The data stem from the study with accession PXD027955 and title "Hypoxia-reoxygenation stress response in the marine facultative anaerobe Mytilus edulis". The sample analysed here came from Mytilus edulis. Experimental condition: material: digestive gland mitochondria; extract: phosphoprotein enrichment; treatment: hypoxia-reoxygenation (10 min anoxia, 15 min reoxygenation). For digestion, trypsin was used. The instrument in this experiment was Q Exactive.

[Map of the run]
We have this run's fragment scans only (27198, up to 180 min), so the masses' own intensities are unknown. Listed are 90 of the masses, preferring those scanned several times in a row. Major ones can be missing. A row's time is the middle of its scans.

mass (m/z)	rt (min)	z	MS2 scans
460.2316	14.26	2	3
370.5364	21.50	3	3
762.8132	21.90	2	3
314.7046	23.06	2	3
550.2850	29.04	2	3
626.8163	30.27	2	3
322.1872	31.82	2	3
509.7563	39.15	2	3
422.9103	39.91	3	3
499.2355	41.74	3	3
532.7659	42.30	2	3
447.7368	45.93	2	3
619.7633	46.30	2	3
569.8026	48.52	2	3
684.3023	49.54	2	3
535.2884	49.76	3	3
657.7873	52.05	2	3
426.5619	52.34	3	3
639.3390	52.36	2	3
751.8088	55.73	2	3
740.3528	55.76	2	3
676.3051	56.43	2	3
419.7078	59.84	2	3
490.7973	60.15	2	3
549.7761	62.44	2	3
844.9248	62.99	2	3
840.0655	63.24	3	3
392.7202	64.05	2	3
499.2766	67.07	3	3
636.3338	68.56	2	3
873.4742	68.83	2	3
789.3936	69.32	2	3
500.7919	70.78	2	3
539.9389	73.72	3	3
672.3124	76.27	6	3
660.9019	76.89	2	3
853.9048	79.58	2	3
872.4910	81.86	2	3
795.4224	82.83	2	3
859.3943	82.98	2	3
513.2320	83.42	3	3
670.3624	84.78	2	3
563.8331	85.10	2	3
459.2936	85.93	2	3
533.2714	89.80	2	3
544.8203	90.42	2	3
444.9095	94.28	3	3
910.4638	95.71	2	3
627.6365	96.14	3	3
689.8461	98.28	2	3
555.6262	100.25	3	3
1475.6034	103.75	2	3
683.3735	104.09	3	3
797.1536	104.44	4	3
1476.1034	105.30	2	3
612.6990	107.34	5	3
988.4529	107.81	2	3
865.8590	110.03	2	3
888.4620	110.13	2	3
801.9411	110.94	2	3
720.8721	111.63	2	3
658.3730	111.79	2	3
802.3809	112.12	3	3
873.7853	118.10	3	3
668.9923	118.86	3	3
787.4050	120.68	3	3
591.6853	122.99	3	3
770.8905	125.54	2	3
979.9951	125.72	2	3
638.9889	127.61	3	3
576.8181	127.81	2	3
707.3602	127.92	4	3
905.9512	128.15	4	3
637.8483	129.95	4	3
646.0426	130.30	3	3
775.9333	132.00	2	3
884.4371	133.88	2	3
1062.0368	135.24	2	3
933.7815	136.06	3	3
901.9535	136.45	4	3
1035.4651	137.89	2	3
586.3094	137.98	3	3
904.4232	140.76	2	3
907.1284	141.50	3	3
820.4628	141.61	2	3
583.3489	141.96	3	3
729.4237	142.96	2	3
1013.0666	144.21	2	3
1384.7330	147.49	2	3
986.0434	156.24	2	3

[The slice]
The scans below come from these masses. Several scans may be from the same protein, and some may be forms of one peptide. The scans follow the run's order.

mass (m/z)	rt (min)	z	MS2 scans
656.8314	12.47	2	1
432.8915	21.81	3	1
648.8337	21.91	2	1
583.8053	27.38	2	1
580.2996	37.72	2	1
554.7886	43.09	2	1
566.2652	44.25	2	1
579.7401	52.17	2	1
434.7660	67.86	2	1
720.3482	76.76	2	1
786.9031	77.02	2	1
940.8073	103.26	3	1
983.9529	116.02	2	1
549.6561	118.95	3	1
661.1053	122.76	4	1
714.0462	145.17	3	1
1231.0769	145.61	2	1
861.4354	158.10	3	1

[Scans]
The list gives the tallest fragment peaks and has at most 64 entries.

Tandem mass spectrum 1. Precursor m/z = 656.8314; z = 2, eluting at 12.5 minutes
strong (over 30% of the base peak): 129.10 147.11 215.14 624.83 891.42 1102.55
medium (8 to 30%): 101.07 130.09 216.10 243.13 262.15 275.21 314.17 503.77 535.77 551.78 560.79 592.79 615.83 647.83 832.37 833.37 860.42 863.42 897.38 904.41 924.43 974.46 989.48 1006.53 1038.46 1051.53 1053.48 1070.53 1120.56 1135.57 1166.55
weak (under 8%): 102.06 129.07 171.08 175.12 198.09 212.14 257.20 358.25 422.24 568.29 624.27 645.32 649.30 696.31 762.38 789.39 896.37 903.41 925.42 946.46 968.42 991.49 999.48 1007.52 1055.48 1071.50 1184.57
Fragment ions: parent-CH4SO++ = 624.83, y1-H2O = 129.10, a2 = 215.14, b7 = 891.42, y1 = 147.11, b9-CH4SO = 1102.55, b2 = 243.13, y1-NH3 = 130.09, y8++ = 535.77, y8-CH4SO = 1006.53, b8-CH4SO = 974.46, b8 = 1038.46, b9 = 1166.55, y8-CH4SO++ = 503.77, y8 = 1070.53, y2 = 275.21, a7 = 863.42, parent-H2O++ = 647.83, b3 = 314.17, y9-CH4SO = 1135.57, b6 = 762.38, y3-CH4SO = 358.25, immonium E = 102.06, y3 = 422.24, y2-H2O = 257.20
Potential peptides:
1) LEAYREEM[Oxidation]KK [0.99]
Source protein: TFAM (MEDL_12468, A0A8S3QLQ9)

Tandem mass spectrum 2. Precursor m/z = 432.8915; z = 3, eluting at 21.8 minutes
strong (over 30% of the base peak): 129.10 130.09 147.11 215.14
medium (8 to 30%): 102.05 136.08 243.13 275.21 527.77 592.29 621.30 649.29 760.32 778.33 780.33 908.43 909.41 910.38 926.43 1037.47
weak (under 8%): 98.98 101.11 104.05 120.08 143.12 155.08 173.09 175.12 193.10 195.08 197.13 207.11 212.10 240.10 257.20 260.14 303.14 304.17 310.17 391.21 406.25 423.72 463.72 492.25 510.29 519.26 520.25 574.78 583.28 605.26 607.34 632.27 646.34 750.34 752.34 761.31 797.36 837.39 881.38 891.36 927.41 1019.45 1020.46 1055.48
Against scan 1, the neutral mass is about 16.00 Da lighter. Shared peaks include scan 1's b2, y1 and y2. Shifted by that mass, divided by the ion's charge: scan 1's y3 to 406.25, y8++ to 527.77.
Fragment ions: y1-H2O = 129.10, y1 = 147.11, y1-NH3 = 130.09, a2 = 215.14, y8++ = 527.77, immonium Y = 136.08, y9++ = 592.29, immonium E = 102.05, b2 = 243.13, y2 = 275.21, immonium M = 104.05, y9-H2O++ = 583.28, internal EAYR = 520.25, y3 = 406.25, y7++ = 492.25, y8-NH3++ = 519.26, y2-H2O = 257.20, immonium K = 101.11, internal AYR = 391.21
Potential peptides:
1) LEAYREEMKK [0.99]
Source protein: TFAM (MEDL_12468, A0A8S3QLQ9)

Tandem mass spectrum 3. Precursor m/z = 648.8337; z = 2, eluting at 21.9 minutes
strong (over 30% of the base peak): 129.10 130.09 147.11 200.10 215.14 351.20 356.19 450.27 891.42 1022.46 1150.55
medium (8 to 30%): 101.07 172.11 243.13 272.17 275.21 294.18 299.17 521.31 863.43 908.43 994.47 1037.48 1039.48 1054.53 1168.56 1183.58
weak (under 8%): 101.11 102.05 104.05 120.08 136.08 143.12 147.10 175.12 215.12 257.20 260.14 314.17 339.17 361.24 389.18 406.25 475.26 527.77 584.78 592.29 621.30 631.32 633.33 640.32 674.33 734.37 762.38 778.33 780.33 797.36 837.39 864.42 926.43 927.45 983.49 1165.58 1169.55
Same neutral mass as scan 2, at another charge and at about the same time. Shared peaks include that scan's b2, y1, y2, y3, y8++ and y9++.
Fragment ions: y1-H2O = 129.10, b9 = 1150.55, y1 = 147.11, b7 = 891.42, y1-NH3 = 130.09, a2 = 215.14, b8 = 1022.46, b2 = 243.13, y8 = 1054.53, y2 = 275.21, a8 = 994.47, y9 = 1183.58, y3 = 406.25, y8++ = 527.77, y9++ = 592.29, b3 = 314.17, y7 = 983.49, b6 = 762.38, y2-H2O = 257.20, internal EMK = 389.18, immonium E = 102.05, immonium Y = 136.08, parent-NH3++ = 640.32, immonium K = 101.11, b5 = 633.33, immonium M = 104.05
Potential peptides:
1) LEAYREEMKK [0.99]
Source protein: TFAM (MEDL_12468, A0A8S3QLQ9)

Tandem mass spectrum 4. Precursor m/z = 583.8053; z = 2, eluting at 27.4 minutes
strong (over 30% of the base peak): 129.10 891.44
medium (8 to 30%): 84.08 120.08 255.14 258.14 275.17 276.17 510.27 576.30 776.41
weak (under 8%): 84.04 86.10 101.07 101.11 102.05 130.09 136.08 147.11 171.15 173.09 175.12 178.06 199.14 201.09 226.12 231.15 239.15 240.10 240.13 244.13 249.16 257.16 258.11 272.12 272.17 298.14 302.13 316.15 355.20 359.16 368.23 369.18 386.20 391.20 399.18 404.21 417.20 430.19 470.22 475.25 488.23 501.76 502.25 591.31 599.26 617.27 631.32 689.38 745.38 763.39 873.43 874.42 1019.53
Fragment ions: y1-H2O = 129.10, y8 = 891.44, immonium K-NH3 = 84.08, immonium F = 120.08, y7 = 776.41, y5 = 576.30, y9++ = 510.27, y2-NH3 = 258.14, b2 = 276.17, y2 = 275.17, y2-H2O = 257.16, y4 = 475.25, y1 = 147.11, y3-H2O = 386.20, b3 = 391.20, immonium L/I = 86.10, y1-NH3 = 130.09, y6 = 689.38, y3 = 404.21, y8-H2O = 873.43, immonium E-H2O = 84.04, internal TAE = 302.13, b7-H2O = 745.38, immonium Q = 101.07, y9 = 1019.53, internal DSL-H2O = 298.14, immonium E = 102.05, internal DSLT = 417.20, internal KD = 244.13, immonium K = 101.11, internal EQ = 258.11, internal DSL = 316.15, internal TA = 173.09, b7 = 763.39, b5 = 591.31, internal EQ-H2O = 240.10, internal AE = 201.09, internal TAEQ = 430.19
Potential peptides:
1) FKDSLTAEQK [0.99]
Source protein: TFAM (MEDL_12468, A0A8S3QLQ9)

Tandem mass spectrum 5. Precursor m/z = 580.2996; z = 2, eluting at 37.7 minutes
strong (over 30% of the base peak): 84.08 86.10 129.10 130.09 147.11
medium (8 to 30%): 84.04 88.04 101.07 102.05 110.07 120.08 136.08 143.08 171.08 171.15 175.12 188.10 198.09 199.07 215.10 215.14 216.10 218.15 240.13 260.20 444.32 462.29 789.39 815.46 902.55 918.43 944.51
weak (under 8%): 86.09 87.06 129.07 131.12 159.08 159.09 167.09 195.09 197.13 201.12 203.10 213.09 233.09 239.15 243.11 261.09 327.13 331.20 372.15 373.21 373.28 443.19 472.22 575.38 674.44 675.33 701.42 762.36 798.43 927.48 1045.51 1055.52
Fragment ions: y1-H2O = 129.10, immonium K-NH3 = 84.08, immonium L/I = 86.10, y1 = 147.11, y1-NH3 = 130.09, immonium E-H2O = 84.04, immonium Q = 101.07, y2 = 260.20, y7 = 815.46, a2 = 188.10, y8 = 944.51, immonium E = 102.05, b2 = 216.10, y4 = 444.32, b2-H2O = 198.09, b2-NH3 = 199.07, y3 = 373.28, a1 = 87.06, b3-H2O = 327.13, y7-NH3 = 798.43, internal NQEA = 443.19, y8-NH3 = 927.48, y6 = 701.42, internal ENQ = 372.15
Potential peptides:
1) NTENQEALLK [0.99]
Source protein: RDH12 (MEDL_47282, A0A8S3TLX2)

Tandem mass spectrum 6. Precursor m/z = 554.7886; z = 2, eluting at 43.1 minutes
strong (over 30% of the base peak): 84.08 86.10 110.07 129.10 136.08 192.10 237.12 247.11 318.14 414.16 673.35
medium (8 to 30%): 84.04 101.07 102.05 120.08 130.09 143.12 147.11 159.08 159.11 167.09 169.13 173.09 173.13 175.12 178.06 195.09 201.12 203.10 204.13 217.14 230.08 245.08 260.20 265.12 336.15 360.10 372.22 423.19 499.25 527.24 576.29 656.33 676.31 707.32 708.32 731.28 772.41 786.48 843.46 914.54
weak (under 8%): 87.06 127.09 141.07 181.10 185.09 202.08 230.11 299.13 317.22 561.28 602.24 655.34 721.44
Fragment ions: y6 = 673.35, immonium Y = 136.08, immonium L/I = 86.10, b2-H2O = 247.11, b3-H2O = 318.14, y1-H2O = 129.10, immonium K-NH3 = 84.08, internal PSND = 414.16, a2 = 237.12, y1 = 147.11, b2 = 265.12, y8 = 843.46, y1-NH3 = 130.09, y2 = 260.20, b3 = 336.15, internal TA = 173.09, y5 = 576.29, internal PSNDL = 527.24, y6-NH3 = 656.33, y7 = 772.41, y6-H2O = 655.34, internal PS = 185.09, immonium N = 87.06, internal PSN = 299.13
Potential peptides:
1) YTAVPSNDLK as its M+1 isotope [0.99]
Source protein: TGM1 (MEDL_25319, A0A8S3RWN7)

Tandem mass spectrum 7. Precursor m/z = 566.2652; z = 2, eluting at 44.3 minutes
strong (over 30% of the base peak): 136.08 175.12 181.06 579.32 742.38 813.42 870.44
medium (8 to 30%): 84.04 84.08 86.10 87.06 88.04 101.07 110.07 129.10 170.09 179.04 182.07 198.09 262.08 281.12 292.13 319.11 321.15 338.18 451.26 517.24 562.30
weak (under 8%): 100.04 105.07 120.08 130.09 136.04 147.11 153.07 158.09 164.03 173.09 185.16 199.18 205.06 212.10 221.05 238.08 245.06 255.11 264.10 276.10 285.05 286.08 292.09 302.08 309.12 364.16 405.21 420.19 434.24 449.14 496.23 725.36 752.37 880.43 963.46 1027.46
Fragment ions: y7 = 870.44, y5 = 742.38, immonium Y = 136.08, y4 = 579.32, y6 = 813.42, y1 = 175.12, y3 = 451.26, b2 = 262.08, immonium L/I = 86.10, y2 = 338.18, internal YQ = 292.13, b2-CH4SO = 198.09, immonium Q-NH3 = 84.04, a1 = 87.06, y4-NH3 = 562.30, y2-NH3 = 321.15, b3 = 319.11, immonium Q = 101.07, b2-NH3 = 245.06, b3-NH3 = 302.08, b3-CH4SO = 255.11, internal YQI = 405.21, internal GAYQ = 420.19, y1-NH3 = 158.09, internal M[Oxidation]G = 205.06, internal M[Oxidation]GA = 276.10, y3-NH3 = 434.24, y5-NH3 = 725.36
Potential peptides:
1) NM[Oxidation]GAYQIYR [0.99]
Source protein: TFAM (MEDL_12468, A0A8S3QLQ9)

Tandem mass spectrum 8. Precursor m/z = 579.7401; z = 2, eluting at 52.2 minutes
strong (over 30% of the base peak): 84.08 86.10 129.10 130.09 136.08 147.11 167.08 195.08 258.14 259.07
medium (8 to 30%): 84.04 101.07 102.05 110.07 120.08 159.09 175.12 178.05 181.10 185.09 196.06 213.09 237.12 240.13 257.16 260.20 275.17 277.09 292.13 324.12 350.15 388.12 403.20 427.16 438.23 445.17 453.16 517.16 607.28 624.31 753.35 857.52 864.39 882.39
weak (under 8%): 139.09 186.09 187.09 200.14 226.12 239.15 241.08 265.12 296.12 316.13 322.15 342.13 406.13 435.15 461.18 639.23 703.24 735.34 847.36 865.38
Fragment ions: y1-H2O = 129.10, immonium K-NH3 = 84.08, b2-H2O = 259.07, y1 = 147.11, immonium Y = 136.08, y2-NH3 = 258.14, y1-NH3 = 130.09, immonium E-H2O = 84.04, y3 = 438.23, b3-H2O = 388.12, y6 = 882.39, immonium W = 159.09, y4 = 624.31, y2-H2O = 257.16, a1 = 102.05, y2 = 275.17, b2-CH4SO = 213.09, immonium Q = 101.07, y5 = 753.35, internal EEW = 445.17, b4-H2O = 517.16, b2 = 277.09, internal EEW-H2O = 427.16, y4-NH3 = 607.28, y6-H2O = 864.39, y6-NH3 = 865.38, b3 = 406.13, y5-H2O = 735.34, b3-CH4SO = 342.13, b5-H2O = 703.24
Potential peptides:
1) EM[Oxidation]EEWYQK [0.99]
Source protein: TFAM (MEDL_12468, A0A8S3QLQ9)

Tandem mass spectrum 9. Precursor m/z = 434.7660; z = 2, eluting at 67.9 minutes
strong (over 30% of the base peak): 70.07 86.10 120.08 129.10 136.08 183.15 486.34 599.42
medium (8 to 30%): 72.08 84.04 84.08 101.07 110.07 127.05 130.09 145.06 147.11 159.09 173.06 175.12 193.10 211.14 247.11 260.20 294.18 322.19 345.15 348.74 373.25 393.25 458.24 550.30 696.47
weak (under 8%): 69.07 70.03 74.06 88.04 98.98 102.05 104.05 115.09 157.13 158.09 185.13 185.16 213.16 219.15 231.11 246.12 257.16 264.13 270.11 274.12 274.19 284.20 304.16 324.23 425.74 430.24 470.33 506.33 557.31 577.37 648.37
Fragment ions: immonium P = 70.07, y4 = 486.34, immonium L/I = 86.10, internal PL-CO = 183.15, y5 = 599.42, y1 = 175.12, immonium V = 72.08, y3 = 373.25, internal PL = 211.14, y6++ = 348.74, y6 = 696.47, a2 = 145.06, b2 = 173.06, internal PLL = 324.23, y2 = 274.19, y2-NH3 = 257.16, internal LV = 213.16, b3 = 270.11, y1-NH3 = 158.09, internal LV-CO = 185.16, immonium D = 88.04
Potential peptides:
1) GDPLLVVR [0.99]
Source protein: TGM1 (MEDL_25319, A0A8S3RWN7)

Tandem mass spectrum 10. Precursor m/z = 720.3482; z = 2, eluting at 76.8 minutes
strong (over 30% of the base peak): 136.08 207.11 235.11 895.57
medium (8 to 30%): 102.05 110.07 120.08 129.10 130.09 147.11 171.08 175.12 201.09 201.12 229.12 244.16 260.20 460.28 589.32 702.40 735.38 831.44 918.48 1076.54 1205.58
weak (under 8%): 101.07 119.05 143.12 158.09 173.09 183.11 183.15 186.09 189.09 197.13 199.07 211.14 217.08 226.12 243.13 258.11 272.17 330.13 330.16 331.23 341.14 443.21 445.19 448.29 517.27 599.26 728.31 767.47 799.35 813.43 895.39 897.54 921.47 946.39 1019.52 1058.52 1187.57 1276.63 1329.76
Fragment ions: immonium Y = 136.08, a2 = 207.11, b2 = 235.11, y1-H2O = 129.10, y8 = 918.48, y10 = 1076.54, y11 = 1205.58, y1 = 147.11, y6 = 702.40, y5 = 589.32, y4 = 460.28, y1-NH3 = 130.09, y7 = 831.44, y2 = 260.20, internal AE = 201.09, immonium E = 102.05, internal TS-H2O = 171.08, y12 = 1276.63, y9 = 1019.52, internal SE = 217.08, y3 = 331.23, y11-H2O = 1187.57, internal AE-CO = 173.09, internal LEEA = 443.21, internal EEA = 330.13, internal AEG = 258.11, internal SEL = 330.16, internal SE-H2O = 199.07, internal TS = 189.09, y7-H2O = 813.43, y10-H2O = 1058.52, internal EL = 243.13
Potential peptides:
1) YAEGTSELEEAIK [0.99]
Source protein: TGM1 (MEDL_25319, A0A8S3RWN7)

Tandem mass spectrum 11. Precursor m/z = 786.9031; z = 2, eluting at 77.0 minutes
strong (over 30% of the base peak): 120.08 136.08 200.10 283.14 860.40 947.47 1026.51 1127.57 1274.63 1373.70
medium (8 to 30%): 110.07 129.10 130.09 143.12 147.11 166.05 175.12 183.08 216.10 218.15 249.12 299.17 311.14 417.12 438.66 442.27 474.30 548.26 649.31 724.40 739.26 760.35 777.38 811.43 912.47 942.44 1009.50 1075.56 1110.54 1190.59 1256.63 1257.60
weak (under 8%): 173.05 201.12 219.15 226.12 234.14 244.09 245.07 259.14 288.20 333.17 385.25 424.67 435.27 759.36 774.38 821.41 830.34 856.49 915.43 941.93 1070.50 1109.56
Fragment ions: b2 = 200.10, immonium F = 120.08, immonium Y = 136.08, y11 = 1274.63, y10 = 1127.57, y9 = 1026.51, y12 = 1373.70, y7 = 811.43, b2-NH3 = 183.08, y8 = 912.47, y1 = 175.12, b3 = 299.17, y6 = 724.40, y11-NH3 = 1257.60, y11-H2O = 1256.63, y10-NH3 = 1110.54, internal FT = 249.12, y4 = 474.30, internal TN = 216.10, y9-NH3 = 1009.50, y2 = 288.20, y10-H2O = 1109.56
Potential peptides:
1) AQVFTNTSSYSVLR [0.99]
Source protein: SLC25A26 (MEDL_30778, A0A8S3S5B6)

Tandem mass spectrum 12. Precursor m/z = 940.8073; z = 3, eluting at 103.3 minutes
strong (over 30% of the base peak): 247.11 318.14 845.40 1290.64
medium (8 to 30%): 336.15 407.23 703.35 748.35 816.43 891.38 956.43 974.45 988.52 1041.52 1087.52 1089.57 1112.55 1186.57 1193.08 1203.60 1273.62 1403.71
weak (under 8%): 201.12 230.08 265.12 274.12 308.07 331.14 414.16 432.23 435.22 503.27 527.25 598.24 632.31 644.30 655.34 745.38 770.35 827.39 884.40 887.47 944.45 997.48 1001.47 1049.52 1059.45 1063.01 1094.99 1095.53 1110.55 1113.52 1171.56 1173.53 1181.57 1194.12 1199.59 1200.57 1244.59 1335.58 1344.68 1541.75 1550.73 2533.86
Fragment ions: y8 = 845.40, b3-H2O = 318.14, b2-H2O = 247.11, y10 = 1087.52, b10 = 1089.57, b3 = 336.15, y12 = 1273.62, y11 = 1186.57, y9 = 974.45, y9-H2O = 956.43, y23++ = 1193.08, y7 = 748.35, a4 = 407.23, b2 = 265.12, b9-NH3 = 944.45, y8-H2O = 827.39, b4 = 435.22, internal PSND = 414.16, internal PGAENE = 598.24, y13 = 1344.68, internal SL = 201.12
Potential peptides:
1) YTAVPSNDLKDSLAASVLEPGAENETK as its M+1 isotope [0.90]
Source protein: TGM1 (MEDL_25319, A0A8S3RWN7)

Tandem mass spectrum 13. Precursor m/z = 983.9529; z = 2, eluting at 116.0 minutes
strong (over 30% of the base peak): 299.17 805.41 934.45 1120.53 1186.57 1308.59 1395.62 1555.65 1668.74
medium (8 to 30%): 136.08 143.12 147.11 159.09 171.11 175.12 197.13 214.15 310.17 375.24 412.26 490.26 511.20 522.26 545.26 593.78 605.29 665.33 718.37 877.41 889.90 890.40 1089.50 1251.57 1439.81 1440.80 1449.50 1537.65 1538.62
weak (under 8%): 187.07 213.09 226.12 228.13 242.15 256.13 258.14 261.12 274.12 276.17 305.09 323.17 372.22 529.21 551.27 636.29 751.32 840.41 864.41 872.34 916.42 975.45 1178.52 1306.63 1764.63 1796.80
Fragment ions: y13 = 1555.65, b3 = 299.17, y12 = 1395.62, y9 = 1120.53, y11 = 1308.59, y14 = 1668.74, y7 = 805.41, y8 = 934.45, y4 = 490.26, y3 = 375.24, y10 = 1251.57, b2 = 171.11, immonium W = 159.09, a2 = 143.12, y13-NH3 = 1538.62, y5 = 605.29, internal QI-CO = 214.15, y15-H2O++ M+1 = 890.40, y1 = 175.12, b4 = 412.26, y13-H2O = 1537.65, y6 = 718.37, y15-H2O++ = 889.90, internal VQ = 228.13, y2 = 276.17, internal QI = 242.15, internal C[Carbamidomethyl]SG = 305.09, y15 = 1796.80, internal IC[Carbamidomethyl] = 274.12
Potential peptides:
1) AVQIC[Carbamidomethyl]SGMWESLDDVTR [0.99]
Source protein: TFAM (MEDL_12468, A0A8S3QLQ9)

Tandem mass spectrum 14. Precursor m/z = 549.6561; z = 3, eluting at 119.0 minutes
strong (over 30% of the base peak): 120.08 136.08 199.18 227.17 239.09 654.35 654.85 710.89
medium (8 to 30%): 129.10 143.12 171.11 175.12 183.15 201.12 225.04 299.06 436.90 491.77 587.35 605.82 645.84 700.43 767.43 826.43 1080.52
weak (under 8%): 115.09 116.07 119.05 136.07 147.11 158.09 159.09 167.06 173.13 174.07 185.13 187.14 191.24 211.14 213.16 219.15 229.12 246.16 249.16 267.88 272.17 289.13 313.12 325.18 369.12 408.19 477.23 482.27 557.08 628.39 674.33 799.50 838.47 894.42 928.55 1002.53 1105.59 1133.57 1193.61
Fragment ions: no ion series assigned
Potential peptides: no peptide assigned

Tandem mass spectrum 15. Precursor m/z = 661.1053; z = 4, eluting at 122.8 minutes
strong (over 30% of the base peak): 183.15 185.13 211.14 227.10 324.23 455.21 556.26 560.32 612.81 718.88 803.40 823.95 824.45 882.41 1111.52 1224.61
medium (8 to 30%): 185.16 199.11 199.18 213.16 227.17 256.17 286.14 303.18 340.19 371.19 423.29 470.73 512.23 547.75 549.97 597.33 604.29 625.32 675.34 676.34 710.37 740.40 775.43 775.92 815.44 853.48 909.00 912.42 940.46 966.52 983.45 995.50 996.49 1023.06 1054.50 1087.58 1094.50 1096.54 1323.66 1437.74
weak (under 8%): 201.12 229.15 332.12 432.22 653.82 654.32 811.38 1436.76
Fragment ions: y15++ M+1 = 824.45, y15++ = 823.95, y11++ = 612.81, y10 = 1111.52, y11 = 1224.61, y13++ = 718.88, internal PE = 227.10, b2 = 185.13, internal LP = 211.14, y10++ = 556.26, y5 = 560.32, internal DPEL = 455.21, internal LPL = 324.23, y7 = 803.40, internal LP-CO = 183.15, b9 = 882.41, b10 = 995.50, y6 = 675.34, internal PE-CO = 199.11, y14++ M+1 = 775.92, y8 = 940.46, y12 = 1323.66, y18++ = 966.52, internal PEL = 340.19, y3 = 303.18, internal LL-CO = 199.18, y8++ = 470.73, y14++ = 775.43, y11-NH3++ = 604.29, y19++ = 1023.06, internal PLLV = 423.29, internal LL = 227.17, internal PELDGL = 625.32, internal PELDG = 512.23, b7 = 710.37, internal LDG = 286.14, y20++ = 1087.58, y10-NH3 = 1094.50, b4 = 371.19, y9 = 1054.50, y15-NH3++ = 815.44, y17++ = 909.00, internal LV-CO = 185.16, y10-NH3++ = 547.75, b3 = 256.17, internal LV = 213.16, y4 = 432.22, y12-NH3++ M+1 = 654.32, y12-NH3++ = 653.82, y13 = 1436.76
Potential peptides:
1) ALADPELDGLPLLVLGNHQDKEGAR [0.99]
Source protein: ADP-ribosylation factor-like protein 15 (MEDL_36921, A0A8S3SQF6)

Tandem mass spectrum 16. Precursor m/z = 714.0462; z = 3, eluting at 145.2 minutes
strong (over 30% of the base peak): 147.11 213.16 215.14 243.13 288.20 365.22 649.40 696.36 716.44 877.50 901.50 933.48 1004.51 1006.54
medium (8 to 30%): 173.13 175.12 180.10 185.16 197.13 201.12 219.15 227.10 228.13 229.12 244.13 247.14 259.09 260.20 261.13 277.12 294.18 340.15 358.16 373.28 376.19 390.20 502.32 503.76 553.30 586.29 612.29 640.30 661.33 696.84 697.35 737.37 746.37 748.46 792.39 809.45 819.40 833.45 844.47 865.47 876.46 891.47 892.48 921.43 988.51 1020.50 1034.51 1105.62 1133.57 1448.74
Fragment ions: y8 = 1006.54, a2 = 215.14, b2 = 243.13, y17-H2O++ = 1004.51, y7 = 877.50, y1 = 147.11, y5 = 649.40, y2 = 260.20, b3 = 358.16, y6 = 748.46, internal FEL = 390.20, y3 = 373.28, b10 = 1133.57, b9 = 1034.51, b14++ = 819.40, b3-H2O = 340.15, y4 = 502.32, y9 = 1105.62, internal FVE = 376.19, b13-NH3++ = 737.37, b17-NH3++ = 988.51
Potential peptides:
1) IEDKGKTDFVEEVFELIK as its M+1 isotope [0.99]
Source protein: TFAM (MEDL_12468, A0A8S3QLQ9)

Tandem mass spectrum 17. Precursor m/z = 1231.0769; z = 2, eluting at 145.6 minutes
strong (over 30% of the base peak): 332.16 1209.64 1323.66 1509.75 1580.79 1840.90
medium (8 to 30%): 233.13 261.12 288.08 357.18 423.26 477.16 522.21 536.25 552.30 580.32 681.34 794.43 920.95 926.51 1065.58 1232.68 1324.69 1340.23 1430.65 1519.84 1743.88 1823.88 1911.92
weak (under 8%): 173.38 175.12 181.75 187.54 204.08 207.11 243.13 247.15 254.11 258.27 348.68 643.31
Fragment ions: y16 = 1840.90, y13 = 1509.75, y12 = 1323.66, y14 = 1580.79, y11 = 1209.64, internal APY = 332.16, y6 = 794.43, internal PY = 261.12, y9 = 1065.58, internal PY-CO = 233.13, y17 = 1911.92, y16++ = 920.95, internal DDG = 288.08, y16-NH3 = 1823.88, y5 = 681.34, y15 = 1743.88, y4 = 552.30, y3 = 423.26, internal LE = 243.13
Potential peptides:
1) YDDGVAPYAWNGSSAILEEYLK [0.99]
Source protein: TGM1 (MEDL_25319, A0A8S3RWN7)

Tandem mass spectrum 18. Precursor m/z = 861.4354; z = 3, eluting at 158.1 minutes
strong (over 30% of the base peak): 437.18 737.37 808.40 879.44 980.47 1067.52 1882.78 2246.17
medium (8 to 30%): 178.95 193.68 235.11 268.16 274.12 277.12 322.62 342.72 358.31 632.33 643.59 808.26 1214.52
Fragment ions: no ion series assigned
Potential peptides: no confident match

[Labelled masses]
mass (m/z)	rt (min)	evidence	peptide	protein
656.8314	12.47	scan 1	LEAYREEM[Oxidation]KK	TFAM (A0A8S3QLQ9)
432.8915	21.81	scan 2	LEAYREEMKK	TFAM (A0A8S3QLQ9)
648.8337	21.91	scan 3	LEAYREEMKK	TFAM (A0A8S3QLQ9)
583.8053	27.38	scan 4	FKDSLTAEQK	TFAM (A0A8S3QLQ9)
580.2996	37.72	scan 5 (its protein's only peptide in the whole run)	NTENQEALLK	RDH12 (A0A8S3TLX2) (rests on one peptide)
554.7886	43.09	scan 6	YTAVPSNDLK as its M+1 isotope	TGM1 (A0A8S3RWN7)
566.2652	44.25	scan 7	NM[Oxidation]GAYQIYR	TFAM (A0A8S3QLQ9)
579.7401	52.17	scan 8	EM[Oxidation]EEWYQK	TFAM (A0A8S3QLQ9)
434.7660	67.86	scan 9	GDPLLVVR	TGM1 (A0A8S3RWN7)
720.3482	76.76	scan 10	YAEGTSELEEAIK	TGM1 (A0A8S3RWN7)
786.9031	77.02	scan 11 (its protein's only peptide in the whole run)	AQVFTNTSSYSVLR	SLC25A26 (A0A8S3S5B6) (rests on one peptide)
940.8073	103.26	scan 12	YTAVPSNDLKDSLAASVLEPGAENETK as its M+1 isotope	TGM1 (A0A8S3RWN7)
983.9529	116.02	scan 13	AVQIC[Carbamidomethyl]SGMWESLDDVTR	TFAM (A0A8S3QLQ9)
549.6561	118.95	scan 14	unassigned	-
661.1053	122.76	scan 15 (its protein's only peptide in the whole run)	ALADPELDGLPLLVLGNHQDKEGAR	ADP-ribosylation factor-like protein 15 (A0A8S3SQF6) (rests on one peptide)
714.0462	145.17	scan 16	IEDKGKTDFVEEVFELIK as its M+1 isotope	TFAM (A0A8S3QLQ9)
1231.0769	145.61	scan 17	YDDGVAPYAWNGSSAILEEYLK	TGM1 (A0A8S3RWN7)
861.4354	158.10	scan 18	unassigned	-

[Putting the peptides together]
- Scans 1, 2, 3, 4, 7, 8, 13 and 16: 6 peptides of TFAM (MEDL_12468, A0A8S3QLQ9). These scans cover residues 88-104, 115-134, 197-205 and 239-264 of its 273 residues.
- Scans 6, 9, 10, 12 and 17: 5 peptides of TGM1 (MEDL_25319, A0A8S3RWN7). These scans cover residues 219-226, 250-271, 449-461 and 523-549 of its 696 residues.